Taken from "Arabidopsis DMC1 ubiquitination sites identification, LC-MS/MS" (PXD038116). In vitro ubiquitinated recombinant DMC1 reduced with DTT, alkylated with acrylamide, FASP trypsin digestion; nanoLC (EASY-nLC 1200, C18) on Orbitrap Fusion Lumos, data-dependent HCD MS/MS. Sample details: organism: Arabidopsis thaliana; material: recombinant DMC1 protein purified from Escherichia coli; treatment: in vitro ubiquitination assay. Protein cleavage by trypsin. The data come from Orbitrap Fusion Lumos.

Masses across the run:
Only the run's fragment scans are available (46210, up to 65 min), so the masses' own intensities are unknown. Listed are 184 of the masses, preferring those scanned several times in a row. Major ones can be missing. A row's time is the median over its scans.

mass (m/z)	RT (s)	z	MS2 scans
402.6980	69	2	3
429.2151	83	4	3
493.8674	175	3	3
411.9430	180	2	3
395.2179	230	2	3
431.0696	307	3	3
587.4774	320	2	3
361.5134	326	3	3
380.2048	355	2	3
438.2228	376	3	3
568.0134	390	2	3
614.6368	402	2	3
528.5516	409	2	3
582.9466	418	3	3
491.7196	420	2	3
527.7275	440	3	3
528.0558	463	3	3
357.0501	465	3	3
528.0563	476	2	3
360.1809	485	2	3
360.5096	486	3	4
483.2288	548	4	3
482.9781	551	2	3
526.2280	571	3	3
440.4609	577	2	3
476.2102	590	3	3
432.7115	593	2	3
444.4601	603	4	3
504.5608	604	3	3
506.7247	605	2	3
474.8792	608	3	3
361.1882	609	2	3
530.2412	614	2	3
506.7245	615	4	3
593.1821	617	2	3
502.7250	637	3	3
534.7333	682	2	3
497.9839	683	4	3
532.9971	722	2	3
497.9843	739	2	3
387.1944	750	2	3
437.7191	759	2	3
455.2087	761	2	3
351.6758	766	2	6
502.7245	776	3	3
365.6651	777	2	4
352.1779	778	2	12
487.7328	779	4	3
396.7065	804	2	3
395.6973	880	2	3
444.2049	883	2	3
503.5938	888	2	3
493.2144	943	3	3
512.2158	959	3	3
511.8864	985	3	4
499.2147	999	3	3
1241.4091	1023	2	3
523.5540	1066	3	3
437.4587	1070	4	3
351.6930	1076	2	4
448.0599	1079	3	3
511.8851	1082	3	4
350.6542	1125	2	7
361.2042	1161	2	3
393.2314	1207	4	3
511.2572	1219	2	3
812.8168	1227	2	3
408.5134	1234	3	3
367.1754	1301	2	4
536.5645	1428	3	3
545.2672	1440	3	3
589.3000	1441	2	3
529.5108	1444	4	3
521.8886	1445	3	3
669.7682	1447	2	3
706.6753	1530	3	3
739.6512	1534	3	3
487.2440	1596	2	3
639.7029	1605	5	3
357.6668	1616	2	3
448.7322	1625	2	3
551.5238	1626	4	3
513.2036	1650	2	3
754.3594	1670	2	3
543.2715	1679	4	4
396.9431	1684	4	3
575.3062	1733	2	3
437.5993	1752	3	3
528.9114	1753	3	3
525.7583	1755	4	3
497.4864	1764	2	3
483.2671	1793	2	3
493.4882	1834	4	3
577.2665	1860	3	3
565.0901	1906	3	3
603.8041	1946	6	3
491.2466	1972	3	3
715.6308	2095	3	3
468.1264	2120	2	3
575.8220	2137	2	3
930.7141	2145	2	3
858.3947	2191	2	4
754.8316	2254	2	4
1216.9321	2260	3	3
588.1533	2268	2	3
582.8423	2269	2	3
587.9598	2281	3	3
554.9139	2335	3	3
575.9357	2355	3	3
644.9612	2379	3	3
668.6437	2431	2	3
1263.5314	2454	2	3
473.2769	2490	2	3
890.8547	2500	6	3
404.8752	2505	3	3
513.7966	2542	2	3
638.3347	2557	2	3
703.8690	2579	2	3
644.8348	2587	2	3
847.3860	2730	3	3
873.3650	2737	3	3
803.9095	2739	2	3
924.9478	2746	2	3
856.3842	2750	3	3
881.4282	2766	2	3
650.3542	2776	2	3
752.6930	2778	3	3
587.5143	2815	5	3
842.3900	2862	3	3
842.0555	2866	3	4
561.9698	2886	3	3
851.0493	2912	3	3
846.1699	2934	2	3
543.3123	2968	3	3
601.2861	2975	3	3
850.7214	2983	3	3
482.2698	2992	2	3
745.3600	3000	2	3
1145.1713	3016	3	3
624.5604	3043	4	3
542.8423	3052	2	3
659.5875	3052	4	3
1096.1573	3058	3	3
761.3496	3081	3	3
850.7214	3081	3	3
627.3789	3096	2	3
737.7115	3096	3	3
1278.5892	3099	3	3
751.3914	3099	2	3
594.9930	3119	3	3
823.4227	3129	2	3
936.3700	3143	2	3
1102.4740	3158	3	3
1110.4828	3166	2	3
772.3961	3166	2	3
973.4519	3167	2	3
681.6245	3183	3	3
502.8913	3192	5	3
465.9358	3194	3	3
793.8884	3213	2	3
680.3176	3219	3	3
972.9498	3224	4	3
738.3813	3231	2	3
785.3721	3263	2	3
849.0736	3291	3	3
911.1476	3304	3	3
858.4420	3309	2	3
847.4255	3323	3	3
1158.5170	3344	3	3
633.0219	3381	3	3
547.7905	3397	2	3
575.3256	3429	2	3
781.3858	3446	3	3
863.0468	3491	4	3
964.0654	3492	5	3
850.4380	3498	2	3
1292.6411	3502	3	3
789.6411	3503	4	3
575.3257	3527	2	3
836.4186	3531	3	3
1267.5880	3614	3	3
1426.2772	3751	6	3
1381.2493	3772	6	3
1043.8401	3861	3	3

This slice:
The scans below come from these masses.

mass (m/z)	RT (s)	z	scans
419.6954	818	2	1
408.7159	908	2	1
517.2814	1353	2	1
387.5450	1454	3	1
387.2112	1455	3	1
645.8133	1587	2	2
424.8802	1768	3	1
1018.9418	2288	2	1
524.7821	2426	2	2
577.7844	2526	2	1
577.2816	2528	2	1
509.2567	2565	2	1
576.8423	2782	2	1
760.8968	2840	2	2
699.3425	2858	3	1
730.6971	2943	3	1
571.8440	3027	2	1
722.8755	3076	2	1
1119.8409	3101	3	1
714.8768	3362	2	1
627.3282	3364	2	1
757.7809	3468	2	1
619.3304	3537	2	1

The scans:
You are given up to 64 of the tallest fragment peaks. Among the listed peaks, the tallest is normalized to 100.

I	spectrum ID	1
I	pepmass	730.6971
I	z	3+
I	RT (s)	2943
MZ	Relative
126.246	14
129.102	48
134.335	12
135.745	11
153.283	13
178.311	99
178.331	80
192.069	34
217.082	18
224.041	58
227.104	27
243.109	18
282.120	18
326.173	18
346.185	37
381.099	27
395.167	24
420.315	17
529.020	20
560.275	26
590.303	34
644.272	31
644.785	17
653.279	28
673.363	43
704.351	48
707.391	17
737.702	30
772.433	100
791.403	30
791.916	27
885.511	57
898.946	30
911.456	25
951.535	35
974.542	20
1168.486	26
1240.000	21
Peak assignments: y3 +NGR 346.185, y5 +VD 560.275, y6 +I 673.363, y7 +V 772.433, y8 +L 885.511, y14(2+) 791.403, b4 395.167, b11 1168.486, b12(2+) +H 653.279, b12-H2O(2+) 644.272
Sequences that fit:
1. EAGHVDGPEEFHLVIVDNGR	high, 90%

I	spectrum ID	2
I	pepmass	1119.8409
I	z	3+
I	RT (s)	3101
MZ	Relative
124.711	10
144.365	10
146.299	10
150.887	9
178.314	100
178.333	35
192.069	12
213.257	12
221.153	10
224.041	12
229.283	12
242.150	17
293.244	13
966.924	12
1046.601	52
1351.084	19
Peak assignments: none made
Sequences that fit: unknown

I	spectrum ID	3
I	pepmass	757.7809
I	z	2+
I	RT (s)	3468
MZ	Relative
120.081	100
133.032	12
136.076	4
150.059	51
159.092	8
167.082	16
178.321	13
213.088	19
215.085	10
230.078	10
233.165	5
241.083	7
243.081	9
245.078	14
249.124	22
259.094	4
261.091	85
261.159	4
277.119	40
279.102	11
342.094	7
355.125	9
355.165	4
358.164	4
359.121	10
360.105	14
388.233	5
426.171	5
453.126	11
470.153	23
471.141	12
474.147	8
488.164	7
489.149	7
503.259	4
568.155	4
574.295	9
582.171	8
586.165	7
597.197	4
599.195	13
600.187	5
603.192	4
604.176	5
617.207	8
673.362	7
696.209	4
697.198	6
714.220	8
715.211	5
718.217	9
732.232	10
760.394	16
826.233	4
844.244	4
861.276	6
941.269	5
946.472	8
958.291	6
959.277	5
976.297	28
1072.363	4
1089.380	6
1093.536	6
Peak assignments: y1 +M 150.059, y2 +E 279.102, y3 +F 426.171, b2 +EE 259.094, b4 +ND 488.164, b5 +E 617.207, b6 +D 732.232, b7 +E 861.276, b8 +D 976.297, b9 +L 1089.380, y2-H2O 261.091, b2-H2O 241.083, b3-H2O 355.125, b4-H2O 470.153, b4-NH3 471.141, b5-H2O 599.195, b6-H2O 714.220, b6-NH3 715.211, b7-NH3 844.244, b8-H2O 958.291, b8-NH3 959.277, b9-NH3 1072.363, internal ND 230.078, internal LF-CO 233.165, internal DE 245.078, internal FE-CO 249.124, internal LF 261.159, internal FE 277.119, internal DED-H2O 342.094, internal EDL 358.164, internal END 359.121, internal DED 360.105, internal NDED 474.147, internal DEDE 489.149, immonium F 120.081
Sequences that fit:
1. EENDEDEDLFEM	very high, 99%

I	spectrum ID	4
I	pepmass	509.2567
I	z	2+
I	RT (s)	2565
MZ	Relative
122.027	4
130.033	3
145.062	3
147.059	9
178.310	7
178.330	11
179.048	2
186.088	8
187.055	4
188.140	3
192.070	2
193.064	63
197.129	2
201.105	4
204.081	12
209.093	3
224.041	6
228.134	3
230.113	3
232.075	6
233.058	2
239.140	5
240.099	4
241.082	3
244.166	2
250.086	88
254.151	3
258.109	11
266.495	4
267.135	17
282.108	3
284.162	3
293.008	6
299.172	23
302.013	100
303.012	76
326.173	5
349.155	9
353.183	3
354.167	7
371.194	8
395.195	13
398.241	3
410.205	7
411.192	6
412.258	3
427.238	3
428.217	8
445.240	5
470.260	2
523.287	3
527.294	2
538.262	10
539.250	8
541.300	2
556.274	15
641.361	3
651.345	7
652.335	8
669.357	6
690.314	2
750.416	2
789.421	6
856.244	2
Peak assignments: y1 +C[+71.0371] 193.064, y2 +G 250.086, y3 +V 349.155, b2 +QE 258.109, b3 +I 371.194, b4 +G 428.217, b5 +Q 556.274, b6 +I 669.357, y2-H2O 232.075, b2-H2O 240.099, b2-NH3 241.082, b3-H2O 353.183, b3-NH3 354.167, b4-H2O 410.205, b4-NH3 411.192, b5-H2O 538.262, b5-NH3 539.250, b6-H2O 651.345, b6-NH3 652.335, b7-H2O 750.416, a2 230.113, a6 641.361, internal GQ 186.088, internal IGQ 299.172, internal GQIV 398.241, internal IGQI 412.258
Sequences that fit:
1. QEIGQIVGC[+71.0371]	very high, 99%

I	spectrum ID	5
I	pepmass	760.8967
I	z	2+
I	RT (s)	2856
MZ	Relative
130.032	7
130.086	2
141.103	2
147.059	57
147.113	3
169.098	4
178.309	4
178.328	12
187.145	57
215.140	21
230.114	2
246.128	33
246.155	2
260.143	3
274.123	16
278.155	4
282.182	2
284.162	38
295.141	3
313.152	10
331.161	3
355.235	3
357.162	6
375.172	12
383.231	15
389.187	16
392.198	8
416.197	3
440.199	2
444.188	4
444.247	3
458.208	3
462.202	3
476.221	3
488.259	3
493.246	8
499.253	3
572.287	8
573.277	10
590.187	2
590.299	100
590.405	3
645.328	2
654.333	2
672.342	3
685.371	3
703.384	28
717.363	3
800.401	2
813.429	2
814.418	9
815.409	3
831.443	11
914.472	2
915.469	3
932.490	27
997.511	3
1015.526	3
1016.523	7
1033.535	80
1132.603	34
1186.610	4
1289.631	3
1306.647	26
Peak assignments: none made
Sequences that fit: unassigned

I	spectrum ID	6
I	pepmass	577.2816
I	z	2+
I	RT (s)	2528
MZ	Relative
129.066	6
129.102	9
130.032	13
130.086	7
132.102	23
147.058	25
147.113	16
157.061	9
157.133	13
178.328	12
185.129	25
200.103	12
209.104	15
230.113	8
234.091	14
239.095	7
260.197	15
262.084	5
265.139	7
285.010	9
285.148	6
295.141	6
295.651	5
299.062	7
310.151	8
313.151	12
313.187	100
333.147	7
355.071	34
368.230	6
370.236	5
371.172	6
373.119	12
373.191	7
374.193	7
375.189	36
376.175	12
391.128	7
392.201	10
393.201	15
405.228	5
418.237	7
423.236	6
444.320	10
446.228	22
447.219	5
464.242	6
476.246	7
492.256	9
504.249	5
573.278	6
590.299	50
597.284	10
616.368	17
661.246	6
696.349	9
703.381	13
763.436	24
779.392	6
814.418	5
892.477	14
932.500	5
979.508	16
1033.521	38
Peak assignments: y1 +K 147.113, y2 +I 260.197, y4 +AI 444.320, y6 +GD 616.368, y7 +F 763.436, y8 +E 892.477, y9 +S 979.508, b2 +C[+71.0371]S 262.084, b3 +E 391.128, y1-H2O 129.102, y1-NH3 130.086, b3-H2O 373.119, a1 147.058, a2 234.091
Sequences that fit:
1. C[+71.0371]SEFGDAIIK	very high, 99%

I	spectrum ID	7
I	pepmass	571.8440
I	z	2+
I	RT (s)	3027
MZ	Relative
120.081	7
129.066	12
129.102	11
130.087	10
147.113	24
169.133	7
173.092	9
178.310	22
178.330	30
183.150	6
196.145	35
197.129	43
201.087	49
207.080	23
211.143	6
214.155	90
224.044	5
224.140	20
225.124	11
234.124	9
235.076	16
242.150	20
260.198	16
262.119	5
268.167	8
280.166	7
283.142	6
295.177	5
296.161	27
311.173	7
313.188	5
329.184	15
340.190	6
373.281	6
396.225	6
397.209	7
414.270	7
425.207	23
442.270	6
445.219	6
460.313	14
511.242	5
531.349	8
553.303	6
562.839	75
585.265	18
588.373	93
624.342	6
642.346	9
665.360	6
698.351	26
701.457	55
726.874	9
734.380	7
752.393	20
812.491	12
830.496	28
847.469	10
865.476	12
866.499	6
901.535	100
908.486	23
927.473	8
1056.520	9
Peak assignments: y1 +K 147.113, y2 +I 260.198, y3 +L 373.281, y4 +S 460.313, y5 +A 531.349, y6 +G 588.373, y7 +I 701.457, y8 +E 830.496, y9 +A 901.535, b2 +QI 242.150, b3 +A 313.188, y1-H2O 129.102, y1-NH3 130.087, y8-H2O 812.491, y9-H2O(2+) 442.270, b2-H2O 224.140, b2-NH3 225.124, b3-H2O 295.177, b3-NH3 296.161, b4-NH3 425.207, b7-H2O 665.360, b8-H2O 752.393, b9-H2O 865.476, a2 214.155, p-H2O(2+) 562.839, internal GA 129.066, internal AE-CO 173.092, internal AE 201.087, internal IGAS 329.184
Sequences that fit:
1. QIAEIGASLIK	very high, 99%

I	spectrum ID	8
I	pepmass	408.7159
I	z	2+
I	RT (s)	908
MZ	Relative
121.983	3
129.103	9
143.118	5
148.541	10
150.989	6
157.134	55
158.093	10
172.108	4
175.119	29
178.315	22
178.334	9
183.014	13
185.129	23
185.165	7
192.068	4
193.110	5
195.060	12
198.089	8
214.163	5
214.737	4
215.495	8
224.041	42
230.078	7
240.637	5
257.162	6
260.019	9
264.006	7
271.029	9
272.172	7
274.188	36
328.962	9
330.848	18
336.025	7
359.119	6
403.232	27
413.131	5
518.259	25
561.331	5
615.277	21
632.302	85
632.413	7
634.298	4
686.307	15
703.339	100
Peak assignments: y1 +R 175.119, y2 +V 274.188, y3 +E 403.232, y4 +D 518.259, y5 +N 632.302, y6 +A 703.339, b2 +LA 185.129, y1-NH3 158.093, y2-NH3 257.162, y5-NH3 615.277, y6-NH3 686.307, a2 157.134, internal ND 230.078, internal NDE 359.119
Sequences that fit:
1. LANDEVR	high, 85%
2. ALNDEVR	very low, 15%
More than one peptide fits the precursor and some of the fragments.

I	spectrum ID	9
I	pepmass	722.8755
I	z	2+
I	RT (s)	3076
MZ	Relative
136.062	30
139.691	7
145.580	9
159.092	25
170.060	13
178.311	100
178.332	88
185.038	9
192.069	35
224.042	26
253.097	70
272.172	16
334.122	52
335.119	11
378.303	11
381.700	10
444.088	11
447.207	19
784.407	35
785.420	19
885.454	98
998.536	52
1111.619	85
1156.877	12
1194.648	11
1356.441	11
Peak assignments: y2 +PR 272.172, y7 784.407, y8 +T 885.454, y9 +I 998.536, y10 +L 1111.619, b2 +WM[+15.9949] 334.122, b3 +L 447.207, immonium W 159.092
Sequences that fit:
1. WM[+15.9949]LITGNNLNPR	high, 90%

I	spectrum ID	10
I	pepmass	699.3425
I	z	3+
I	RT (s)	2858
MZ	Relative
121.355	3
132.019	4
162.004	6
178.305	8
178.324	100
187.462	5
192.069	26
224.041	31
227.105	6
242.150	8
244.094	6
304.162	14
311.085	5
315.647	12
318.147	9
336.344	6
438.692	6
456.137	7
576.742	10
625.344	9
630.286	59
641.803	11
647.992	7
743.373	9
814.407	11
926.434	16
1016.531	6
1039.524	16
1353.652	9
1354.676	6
Peak assignments: y2 +ER 304.162, y5 +PND 630.286, y5(2+) 315.647, y6 +I 743.373, y7 +A 814.407, b7 926.434, b8 +L 1039.524, b10(2+) +NE 641.803, b11 +A 1353.652
Sequences that fit:
1. LDRWEPELNEAIPNDER	high, 90%

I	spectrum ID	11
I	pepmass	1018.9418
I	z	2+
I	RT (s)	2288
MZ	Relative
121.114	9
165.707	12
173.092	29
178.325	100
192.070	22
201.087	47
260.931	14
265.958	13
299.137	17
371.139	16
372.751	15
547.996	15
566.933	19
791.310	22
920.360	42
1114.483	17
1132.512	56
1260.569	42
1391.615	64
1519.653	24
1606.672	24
Peak assignments: y6 791.310, y7 +E 920.360, y9 +LV 1132.512, y10 +Q 1260.569, y11 +M 1391.615, y12 +Q 1519.653, y13 +S 1606.672, b2 +AE 201.087, y9-H2O 1114.483, a2 173.092
Sequences that fit:
1. AEETSQMQLVEREENDE	very high, 99%

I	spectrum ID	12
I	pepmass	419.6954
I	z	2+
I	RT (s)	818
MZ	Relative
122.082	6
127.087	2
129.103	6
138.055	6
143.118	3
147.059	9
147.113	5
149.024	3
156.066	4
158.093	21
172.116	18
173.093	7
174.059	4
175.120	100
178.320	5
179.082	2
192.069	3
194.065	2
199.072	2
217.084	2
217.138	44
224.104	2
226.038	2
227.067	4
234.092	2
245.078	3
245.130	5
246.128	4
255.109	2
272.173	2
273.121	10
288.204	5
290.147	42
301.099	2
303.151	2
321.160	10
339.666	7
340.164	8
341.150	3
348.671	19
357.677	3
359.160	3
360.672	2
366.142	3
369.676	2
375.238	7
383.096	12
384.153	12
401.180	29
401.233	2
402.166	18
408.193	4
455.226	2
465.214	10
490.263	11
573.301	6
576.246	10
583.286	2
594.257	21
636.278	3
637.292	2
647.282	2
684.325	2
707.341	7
Peak assignments: y1 +K 147.113, y2 +C[+71.0371] 321.160, y3 +S 408.193, y4 +G 465.214, y5 +E 594.257, y6 +I 707.341, b2 +MI 245.130, y1-H2O 129.103, y2-H2O 303.151, y4-H2O(2+) 224.104, y5-H2O 576.246, a2 217.138
Sequences that fit:
1. MIEGSC[+71.0371]K	very high, 99%

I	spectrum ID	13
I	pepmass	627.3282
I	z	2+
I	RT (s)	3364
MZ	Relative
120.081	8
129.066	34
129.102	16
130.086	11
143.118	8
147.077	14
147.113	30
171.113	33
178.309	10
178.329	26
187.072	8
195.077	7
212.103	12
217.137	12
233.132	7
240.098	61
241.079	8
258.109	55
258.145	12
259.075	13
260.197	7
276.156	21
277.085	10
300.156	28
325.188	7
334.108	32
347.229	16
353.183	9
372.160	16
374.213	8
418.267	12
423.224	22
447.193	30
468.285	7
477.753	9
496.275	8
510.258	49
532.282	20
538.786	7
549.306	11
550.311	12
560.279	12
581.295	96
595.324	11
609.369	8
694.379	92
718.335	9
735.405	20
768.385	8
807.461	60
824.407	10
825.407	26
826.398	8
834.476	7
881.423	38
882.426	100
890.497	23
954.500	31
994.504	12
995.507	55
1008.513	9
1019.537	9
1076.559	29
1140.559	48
Peak assignments: y1 +K 147.113, y2 +E 276.156, y3 +F 423.224, y4 +S 510.258, y5 +A 581.295, y6 +L 694.379, y7 +L 807.461, y8 +M[+15.9949] 954.500, y8(2+) 477.753, y10 +GE 1140.559, b2 +LG 171.113, b3 +E 300.156, b4 +M[+15.9949] 447.193, b5 +L 560.279, y1-H2O 129.102, y1-NH3 130.086, y2-H2O 258.145, y8-CH4SO 890.497, y9-CH4SO 1019.537, y10-CH4SO 1076.559, b5-CH4SO 496.275, a2 143.118, a5 532.282, p-CH4SO(2+) 595.324, internal GE 187.072, internal EM[+15.9949]-H2O 259.075, internal EM[+15.9949] 277.085, internal GEM[+15.9949] 334.108, internal M[+15.9949]LL 374.213, immonium F 120.081
Sequences that fit:
1. LGEM[+15.9949]LLASFEK	very high, 99%

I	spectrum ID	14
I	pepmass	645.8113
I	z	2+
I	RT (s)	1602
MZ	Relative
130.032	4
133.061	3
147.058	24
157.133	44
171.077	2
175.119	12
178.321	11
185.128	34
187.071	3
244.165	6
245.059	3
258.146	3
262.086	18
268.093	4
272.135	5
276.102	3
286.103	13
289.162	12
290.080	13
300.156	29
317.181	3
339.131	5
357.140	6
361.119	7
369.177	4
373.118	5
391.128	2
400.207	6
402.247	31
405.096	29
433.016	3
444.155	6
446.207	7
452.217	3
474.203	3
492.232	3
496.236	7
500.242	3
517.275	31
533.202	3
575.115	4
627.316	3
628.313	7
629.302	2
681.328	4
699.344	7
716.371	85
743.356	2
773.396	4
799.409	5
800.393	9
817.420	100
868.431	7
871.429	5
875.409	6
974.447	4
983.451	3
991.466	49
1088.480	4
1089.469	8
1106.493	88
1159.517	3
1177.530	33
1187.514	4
Peak assignments: y1 +R 175.119, y2 +N 289.162, y3 +L 402.247, y4 +D 517.275, y6 +AQ 716.371, y7 +T 817.420, y8 +C[+71.0371] 991.466, y8(2+) 496.236, y9 +D 1106.493, y10 +A 1177.530, b2 +LA 185.128, b3 +D 300.156, b4 +C[+71.0371] 474.203, y2-NH3 272.135, y5-H2O 627.316, y5-NH3 628.313, y6-NH3 699.344, y7-H2O 799.409, y7-NH3 800.393, y7-H2O(2+) 400.207, y8-NH3 974.447, y9-H2O 1088.480, y9-NH3 1089.469, y10-H2O 1159.517, a2 157.133, a4 446.207, internal AD 187.071, internal DC[+71.0371]-CO 262.086, internal C[+71.0371]T 276.102, internal DC[+71.0371] 290.080, internal ADC[+71.0371] 361.119, internal DC[+71.0371]T-H2O 373.118, internal DC[+71.0371]T 391.128
Sequences that fit:
1. LADC[+71.0371]TAQDLNR	very high, 99%

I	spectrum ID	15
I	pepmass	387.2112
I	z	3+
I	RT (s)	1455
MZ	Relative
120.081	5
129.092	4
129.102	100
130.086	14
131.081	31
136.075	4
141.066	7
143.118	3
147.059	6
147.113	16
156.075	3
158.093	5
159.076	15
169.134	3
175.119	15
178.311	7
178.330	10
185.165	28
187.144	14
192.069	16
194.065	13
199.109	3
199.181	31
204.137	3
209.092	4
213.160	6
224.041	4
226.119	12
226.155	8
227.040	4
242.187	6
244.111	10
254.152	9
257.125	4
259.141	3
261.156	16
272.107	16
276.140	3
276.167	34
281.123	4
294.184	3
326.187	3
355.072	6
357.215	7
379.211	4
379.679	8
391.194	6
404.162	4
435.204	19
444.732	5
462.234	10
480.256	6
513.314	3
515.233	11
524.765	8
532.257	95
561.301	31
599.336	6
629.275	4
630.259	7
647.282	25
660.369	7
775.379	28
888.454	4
Peak assignments: y1 +K 147.113, y2 +N 261.156, y2(2+) 131.081, y3 +C[+71.0371] 435.204, y4 +P 532.257, y5 +D 647.282, y6 +K 775.379, y7 +I 888.454, y7(2+) 444.732, b2 +GT 159.076, y1-H2O 129.102, y1-NH3 130.086, y4-NH3 515.233, y5-H2O 629.275, y5-NH3 630.259, y6-NH3(2+) 379.679, b2-H2O 141.066, b3-H2O 254.152, internal IKD 357.215
Sequences that fit:
1. GTLIKDPC[+71.0371]NK	very high, 99%

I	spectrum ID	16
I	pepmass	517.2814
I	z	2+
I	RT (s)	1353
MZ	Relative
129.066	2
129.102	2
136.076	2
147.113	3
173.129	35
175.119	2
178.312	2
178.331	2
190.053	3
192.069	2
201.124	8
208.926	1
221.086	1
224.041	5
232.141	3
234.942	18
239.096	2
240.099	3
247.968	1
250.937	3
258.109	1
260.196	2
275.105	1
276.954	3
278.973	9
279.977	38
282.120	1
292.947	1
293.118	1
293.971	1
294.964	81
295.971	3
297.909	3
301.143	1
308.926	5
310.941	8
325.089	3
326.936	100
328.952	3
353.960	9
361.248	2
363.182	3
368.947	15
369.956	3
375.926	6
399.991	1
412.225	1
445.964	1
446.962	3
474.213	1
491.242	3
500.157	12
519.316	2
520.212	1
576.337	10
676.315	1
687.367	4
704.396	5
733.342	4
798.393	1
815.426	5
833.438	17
Peak assignments: y1 +K 147.113, y2 +L 260.196, y3 +T 361.248, y5 +GT 519.316, y6 +G 576.337, y7 +Q 704.396, y8 +E 833.438, b2 +SI 201.124, y1-H2O 129.102, y7-NH3 687.367, y8-H2O 815.426, a2 173.129
Sequences that fit:
1. SIEQGGTTLK	very high, 99%

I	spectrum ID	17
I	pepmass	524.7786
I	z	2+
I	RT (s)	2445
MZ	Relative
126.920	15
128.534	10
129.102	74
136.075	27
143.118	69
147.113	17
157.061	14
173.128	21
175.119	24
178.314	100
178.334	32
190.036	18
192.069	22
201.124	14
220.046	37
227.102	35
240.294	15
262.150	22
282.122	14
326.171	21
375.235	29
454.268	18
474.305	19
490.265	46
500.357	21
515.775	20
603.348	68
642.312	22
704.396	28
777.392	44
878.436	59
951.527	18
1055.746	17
Peak assignments: y1 +R 175.119, y2 +S 262.150, y3 +L 375.235, y4 +D 490.265, y5 +I 603.348, y6 +C[+71.0371] 777.392, y7 +T 878.436, a2 143.118, p-H2O(2+) 515.775
Sequences that fit:
1. GITC[+71.0371]IDLSR	very high, 99%

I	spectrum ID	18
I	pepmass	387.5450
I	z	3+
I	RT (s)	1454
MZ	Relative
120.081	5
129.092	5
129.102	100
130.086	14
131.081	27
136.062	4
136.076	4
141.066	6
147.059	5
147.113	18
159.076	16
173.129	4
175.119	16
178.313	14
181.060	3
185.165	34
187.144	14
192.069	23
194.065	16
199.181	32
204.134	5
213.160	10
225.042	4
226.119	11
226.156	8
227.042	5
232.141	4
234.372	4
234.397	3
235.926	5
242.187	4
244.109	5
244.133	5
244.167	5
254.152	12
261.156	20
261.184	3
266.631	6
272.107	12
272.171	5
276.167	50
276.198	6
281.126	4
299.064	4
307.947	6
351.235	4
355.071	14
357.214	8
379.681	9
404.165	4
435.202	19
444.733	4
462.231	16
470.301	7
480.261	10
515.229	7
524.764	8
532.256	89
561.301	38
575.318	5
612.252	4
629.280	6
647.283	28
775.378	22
Peak assignments: y1 +K 147.113, y2 +N 261.156, y2(2+) 131.081, y3 +C[+71.0371] 435.202, y4 +P 532.256, y4(2+) 266.631, y5 +D 647.283, y6 +K 775.378, y7(2+) +I 444.733, b2 +GT 159.076, y1-H2O 129.102, y1-NH3 130.086, y2-NH3 244.133, y4-NH3 515.229, y6-NH3(2+) 379.681, b2-H2O 141.066, b3-H2O 254.152, a3 244.167, internal IKD 357.214, internal LIKD 470.301
Sequences that fit:
1. GTLIKDPC[+71.0371]NK as its M+1 isotope	very high, 99%

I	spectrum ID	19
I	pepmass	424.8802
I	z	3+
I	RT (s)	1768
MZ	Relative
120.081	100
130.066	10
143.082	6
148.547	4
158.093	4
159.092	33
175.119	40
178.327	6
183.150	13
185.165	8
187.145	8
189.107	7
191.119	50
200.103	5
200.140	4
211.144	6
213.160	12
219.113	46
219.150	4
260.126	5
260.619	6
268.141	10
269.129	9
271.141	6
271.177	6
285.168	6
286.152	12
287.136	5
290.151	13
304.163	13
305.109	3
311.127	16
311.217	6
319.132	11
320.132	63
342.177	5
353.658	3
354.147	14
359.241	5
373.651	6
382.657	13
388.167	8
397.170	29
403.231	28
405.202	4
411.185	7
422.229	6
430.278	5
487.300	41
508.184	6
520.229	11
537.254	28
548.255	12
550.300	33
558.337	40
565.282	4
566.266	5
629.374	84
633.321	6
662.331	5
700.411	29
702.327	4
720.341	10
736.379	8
Peak assignments: y1 +R 175.119, y2 +E 304.163, y3 +V 403.231, y4 +F 550.300, y5 +W 736.379, b2 +QR 285.168, b3 +H 422.229, b4 +D 537.254, b4(2+) 269.129, y1-NH3 158.093, y2-H2O 286.152, y2-NH3 287.136, b2-NH3 268.141, b3-NH3 405.202, b4-NH3 520.229, b4-H2O(2+) 260.126, b4-NH3(2+) 260.619, b5-NH3(2+) 353.658, internal DWFV 548.255, immonium F 120.081, immonium W 159.092
Sequences that fit:
1. QRHDWFVER	very high, 99%
Probable co-eluting peptide: FAAAGAAIR/2 at m/z 424.24, with b2 219.113, b3 290.151, y3 359.241, y4 430.278, y5 487.300, y6 558.337, y7 629.374, y8 700.411

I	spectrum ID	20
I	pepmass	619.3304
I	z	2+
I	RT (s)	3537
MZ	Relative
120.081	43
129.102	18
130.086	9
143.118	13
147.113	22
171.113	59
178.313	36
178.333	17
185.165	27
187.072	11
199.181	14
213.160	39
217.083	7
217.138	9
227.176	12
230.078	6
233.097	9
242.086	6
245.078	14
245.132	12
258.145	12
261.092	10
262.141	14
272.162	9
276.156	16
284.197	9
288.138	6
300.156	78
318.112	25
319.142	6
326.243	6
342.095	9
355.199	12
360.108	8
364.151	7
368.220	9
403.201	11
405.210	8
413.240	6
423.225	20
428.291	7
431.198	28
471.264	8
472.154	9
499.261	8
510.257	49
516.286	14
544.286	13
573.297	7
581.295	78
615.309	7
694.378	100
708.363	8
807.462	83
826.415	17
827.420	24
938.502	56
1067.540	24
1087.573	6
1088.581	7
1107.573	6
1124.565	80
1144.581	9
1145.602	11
Against scan 13, the neutral mass is about 16.00 Da lighter. The peaks in common include that scan's b3, y1, y2, y3, y4, y5, y6 and y7. Moved by the same mass: scan 13's b4 to 431.198, b5 to 544.286, y8 to 938.502, y10 to 1124.565.
Peak assignments: y1 +K 147.113, y2 +E 276.156, y3 +F 423.225, y4 +S 510.257, y5 +A 581.295, y6 +L 694.378, y7 +L 807.462, y8 +M 938.502, y9 +E 1067.540, y10 +G 1124.565, b2 +LG 171.113, b3 +E 300.156, b4 +M 431.198, b5 +L 544.286, y1-H2O 129.102, y1-NH3 130.086, y2-H2O 258.145, y3-H2O 405.210, a2 143.118, a3 272.162, a4 403.201, a5 516.286, internal GE 187.072, internal LL-CO 199.181, internal ML-CO 217.138, internal LL 227.176, internal EM-CO 233.097, internal ML 245.132, internal EM 261.092, internal GEM 318.112, internal SFE 364.151, immonium F 120.081
Sequences that fit:
1. LGEMLLASFEK	very high, 99%

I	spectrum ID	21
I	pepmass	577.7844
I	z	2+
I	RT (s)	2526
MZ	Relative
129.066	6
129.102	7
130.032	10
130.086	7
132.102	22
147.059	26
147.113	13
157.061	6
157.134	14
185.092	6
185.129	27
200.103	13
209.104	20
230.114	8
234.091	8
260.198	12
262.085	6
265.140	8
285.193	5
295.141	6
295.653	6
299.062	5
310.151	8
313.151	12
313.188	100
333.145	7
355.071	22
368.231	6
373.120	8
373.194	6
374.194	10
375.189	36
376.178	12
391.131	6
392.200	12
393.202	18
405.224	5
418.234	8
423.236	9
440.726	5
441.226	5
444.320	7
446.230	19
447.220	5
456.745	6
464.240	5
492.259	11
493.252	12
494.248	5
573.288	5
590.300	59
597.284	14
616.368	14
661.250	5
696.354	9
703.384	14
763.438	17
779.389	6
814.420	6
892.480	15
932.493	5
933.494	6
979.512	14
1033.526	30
Peak assignments: y1 +K 147.113, y2 +I 260.198, y4 +AI 444.320, y6 +GD 616.368, y7 +F 763.438, y8 +E 892.480, y9 +S 979.512, b2 +C[+71.0371]S 262.085, b3 +E 391.131, y1-H2O 129.102, y1-NH3 130.086, b3-H2O 373.120, a1 147.059, a2 234.091
Sequences that fit:
1. C[+71.0371]SEFGDAIIK as its M+1 isotope	very high, 99%

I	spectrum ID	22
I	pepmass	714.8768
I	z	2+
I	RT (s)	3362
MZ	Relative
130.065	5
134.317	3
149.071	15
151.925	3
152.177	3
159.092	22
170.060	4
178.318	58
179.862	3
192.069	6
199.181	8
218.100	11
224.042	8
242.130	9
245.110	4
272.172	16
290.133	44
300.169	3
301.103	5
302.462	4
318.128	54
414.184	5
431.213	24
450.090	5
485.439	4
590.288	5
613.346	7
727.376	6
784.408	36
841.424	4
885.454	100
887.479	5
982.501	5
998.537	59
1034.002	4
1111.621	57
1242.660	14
Compared with scan 9, this peptide measures about 16.00 Da lighter. Shared peaks include scan 9's y2, y7, y8, y9 and y10. Shifted by that mass: scan 9's b2 to 318.128, b3 to 431.213.
Peak assignments: y2 +PR 272.172, y5 +NLN 613.346, y6 +N 727.376, y7 +G 784.408, y8 +T 885.454, y9 +I 998.537, y10 +L 1111.621, y11 +M 1242.660, b2 +WM 318.128, b3 +L 431.213, a2 290.133, immonium W 159.092
Sequences that fit:
1. WMLITGNNLNPR	very high, 99%

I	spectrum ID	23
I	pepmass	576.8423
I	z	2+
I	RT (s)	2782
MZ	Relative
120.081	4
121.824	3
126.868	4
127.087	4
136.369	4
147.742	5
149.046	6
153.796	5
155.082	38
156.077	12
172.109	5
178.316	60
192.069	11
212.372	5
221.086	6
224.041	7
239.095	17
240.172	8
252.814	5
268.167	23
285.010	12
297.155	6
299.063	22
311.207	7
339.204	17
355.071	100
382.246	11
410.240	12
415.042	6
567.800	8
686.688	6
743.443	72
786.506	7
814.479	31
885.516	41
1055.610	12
Peak assignments: y7 743.443, y8 +A 814.479, y9 +A 885.516, b2 +PG 155.082, b3 +I 268.167, b4 +A 339.204, b5 +A 410.240, a2 127.087, a3 240.172, a4 311.207, a5 382.246
Sequences that fit:
1. PGIAAPIIGTSR	high, 90%

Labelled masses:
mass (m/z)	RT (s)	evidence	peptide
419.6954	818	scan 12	MIEGSC[+71.0371]K
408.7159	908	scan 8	LANDEVR
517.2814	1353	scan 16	SIEQGGTTLK
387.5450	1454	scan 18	GTLIKDPC[+71.0371]NK as its M+1 isotope
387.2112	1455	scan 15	GTLIKDPC[+71.0371]NK
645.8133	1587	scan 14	LADC[+71.0371]TAQDLNR
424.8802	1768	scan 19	QRHDWFVER
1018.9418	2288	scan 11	AEETSQMQLVEREENDE
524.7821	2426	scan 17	GITC[+71.0371]IDLSR
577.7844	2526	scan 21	C[+71.0371]SEFGDAIIK as its M+1 isotope
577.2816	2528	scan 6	C[+71.0371]SEFGDAIIK
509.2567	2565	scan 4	QEIGQIVGC[+71.0371]
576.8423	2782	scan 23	PGIAAPIIGTSR
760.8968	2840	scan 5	unknown
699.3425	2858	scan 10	LDRWEPELNEAIPNDER
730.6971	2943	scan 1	EAGHVDGPEEFHLVIVDNGR
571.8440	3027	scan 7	QIAEIGASLIK
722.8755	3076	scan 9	WM[+15.9949]LITGNNLNPR
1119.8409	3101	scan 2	unknown
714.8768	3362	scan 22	WMLITGNNLNPR
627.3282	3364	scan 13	LGEM[+15.9949]LLASFEK
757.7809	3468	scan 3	EENDEDEDLFEM
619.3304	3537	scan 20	LGEMLLASFEK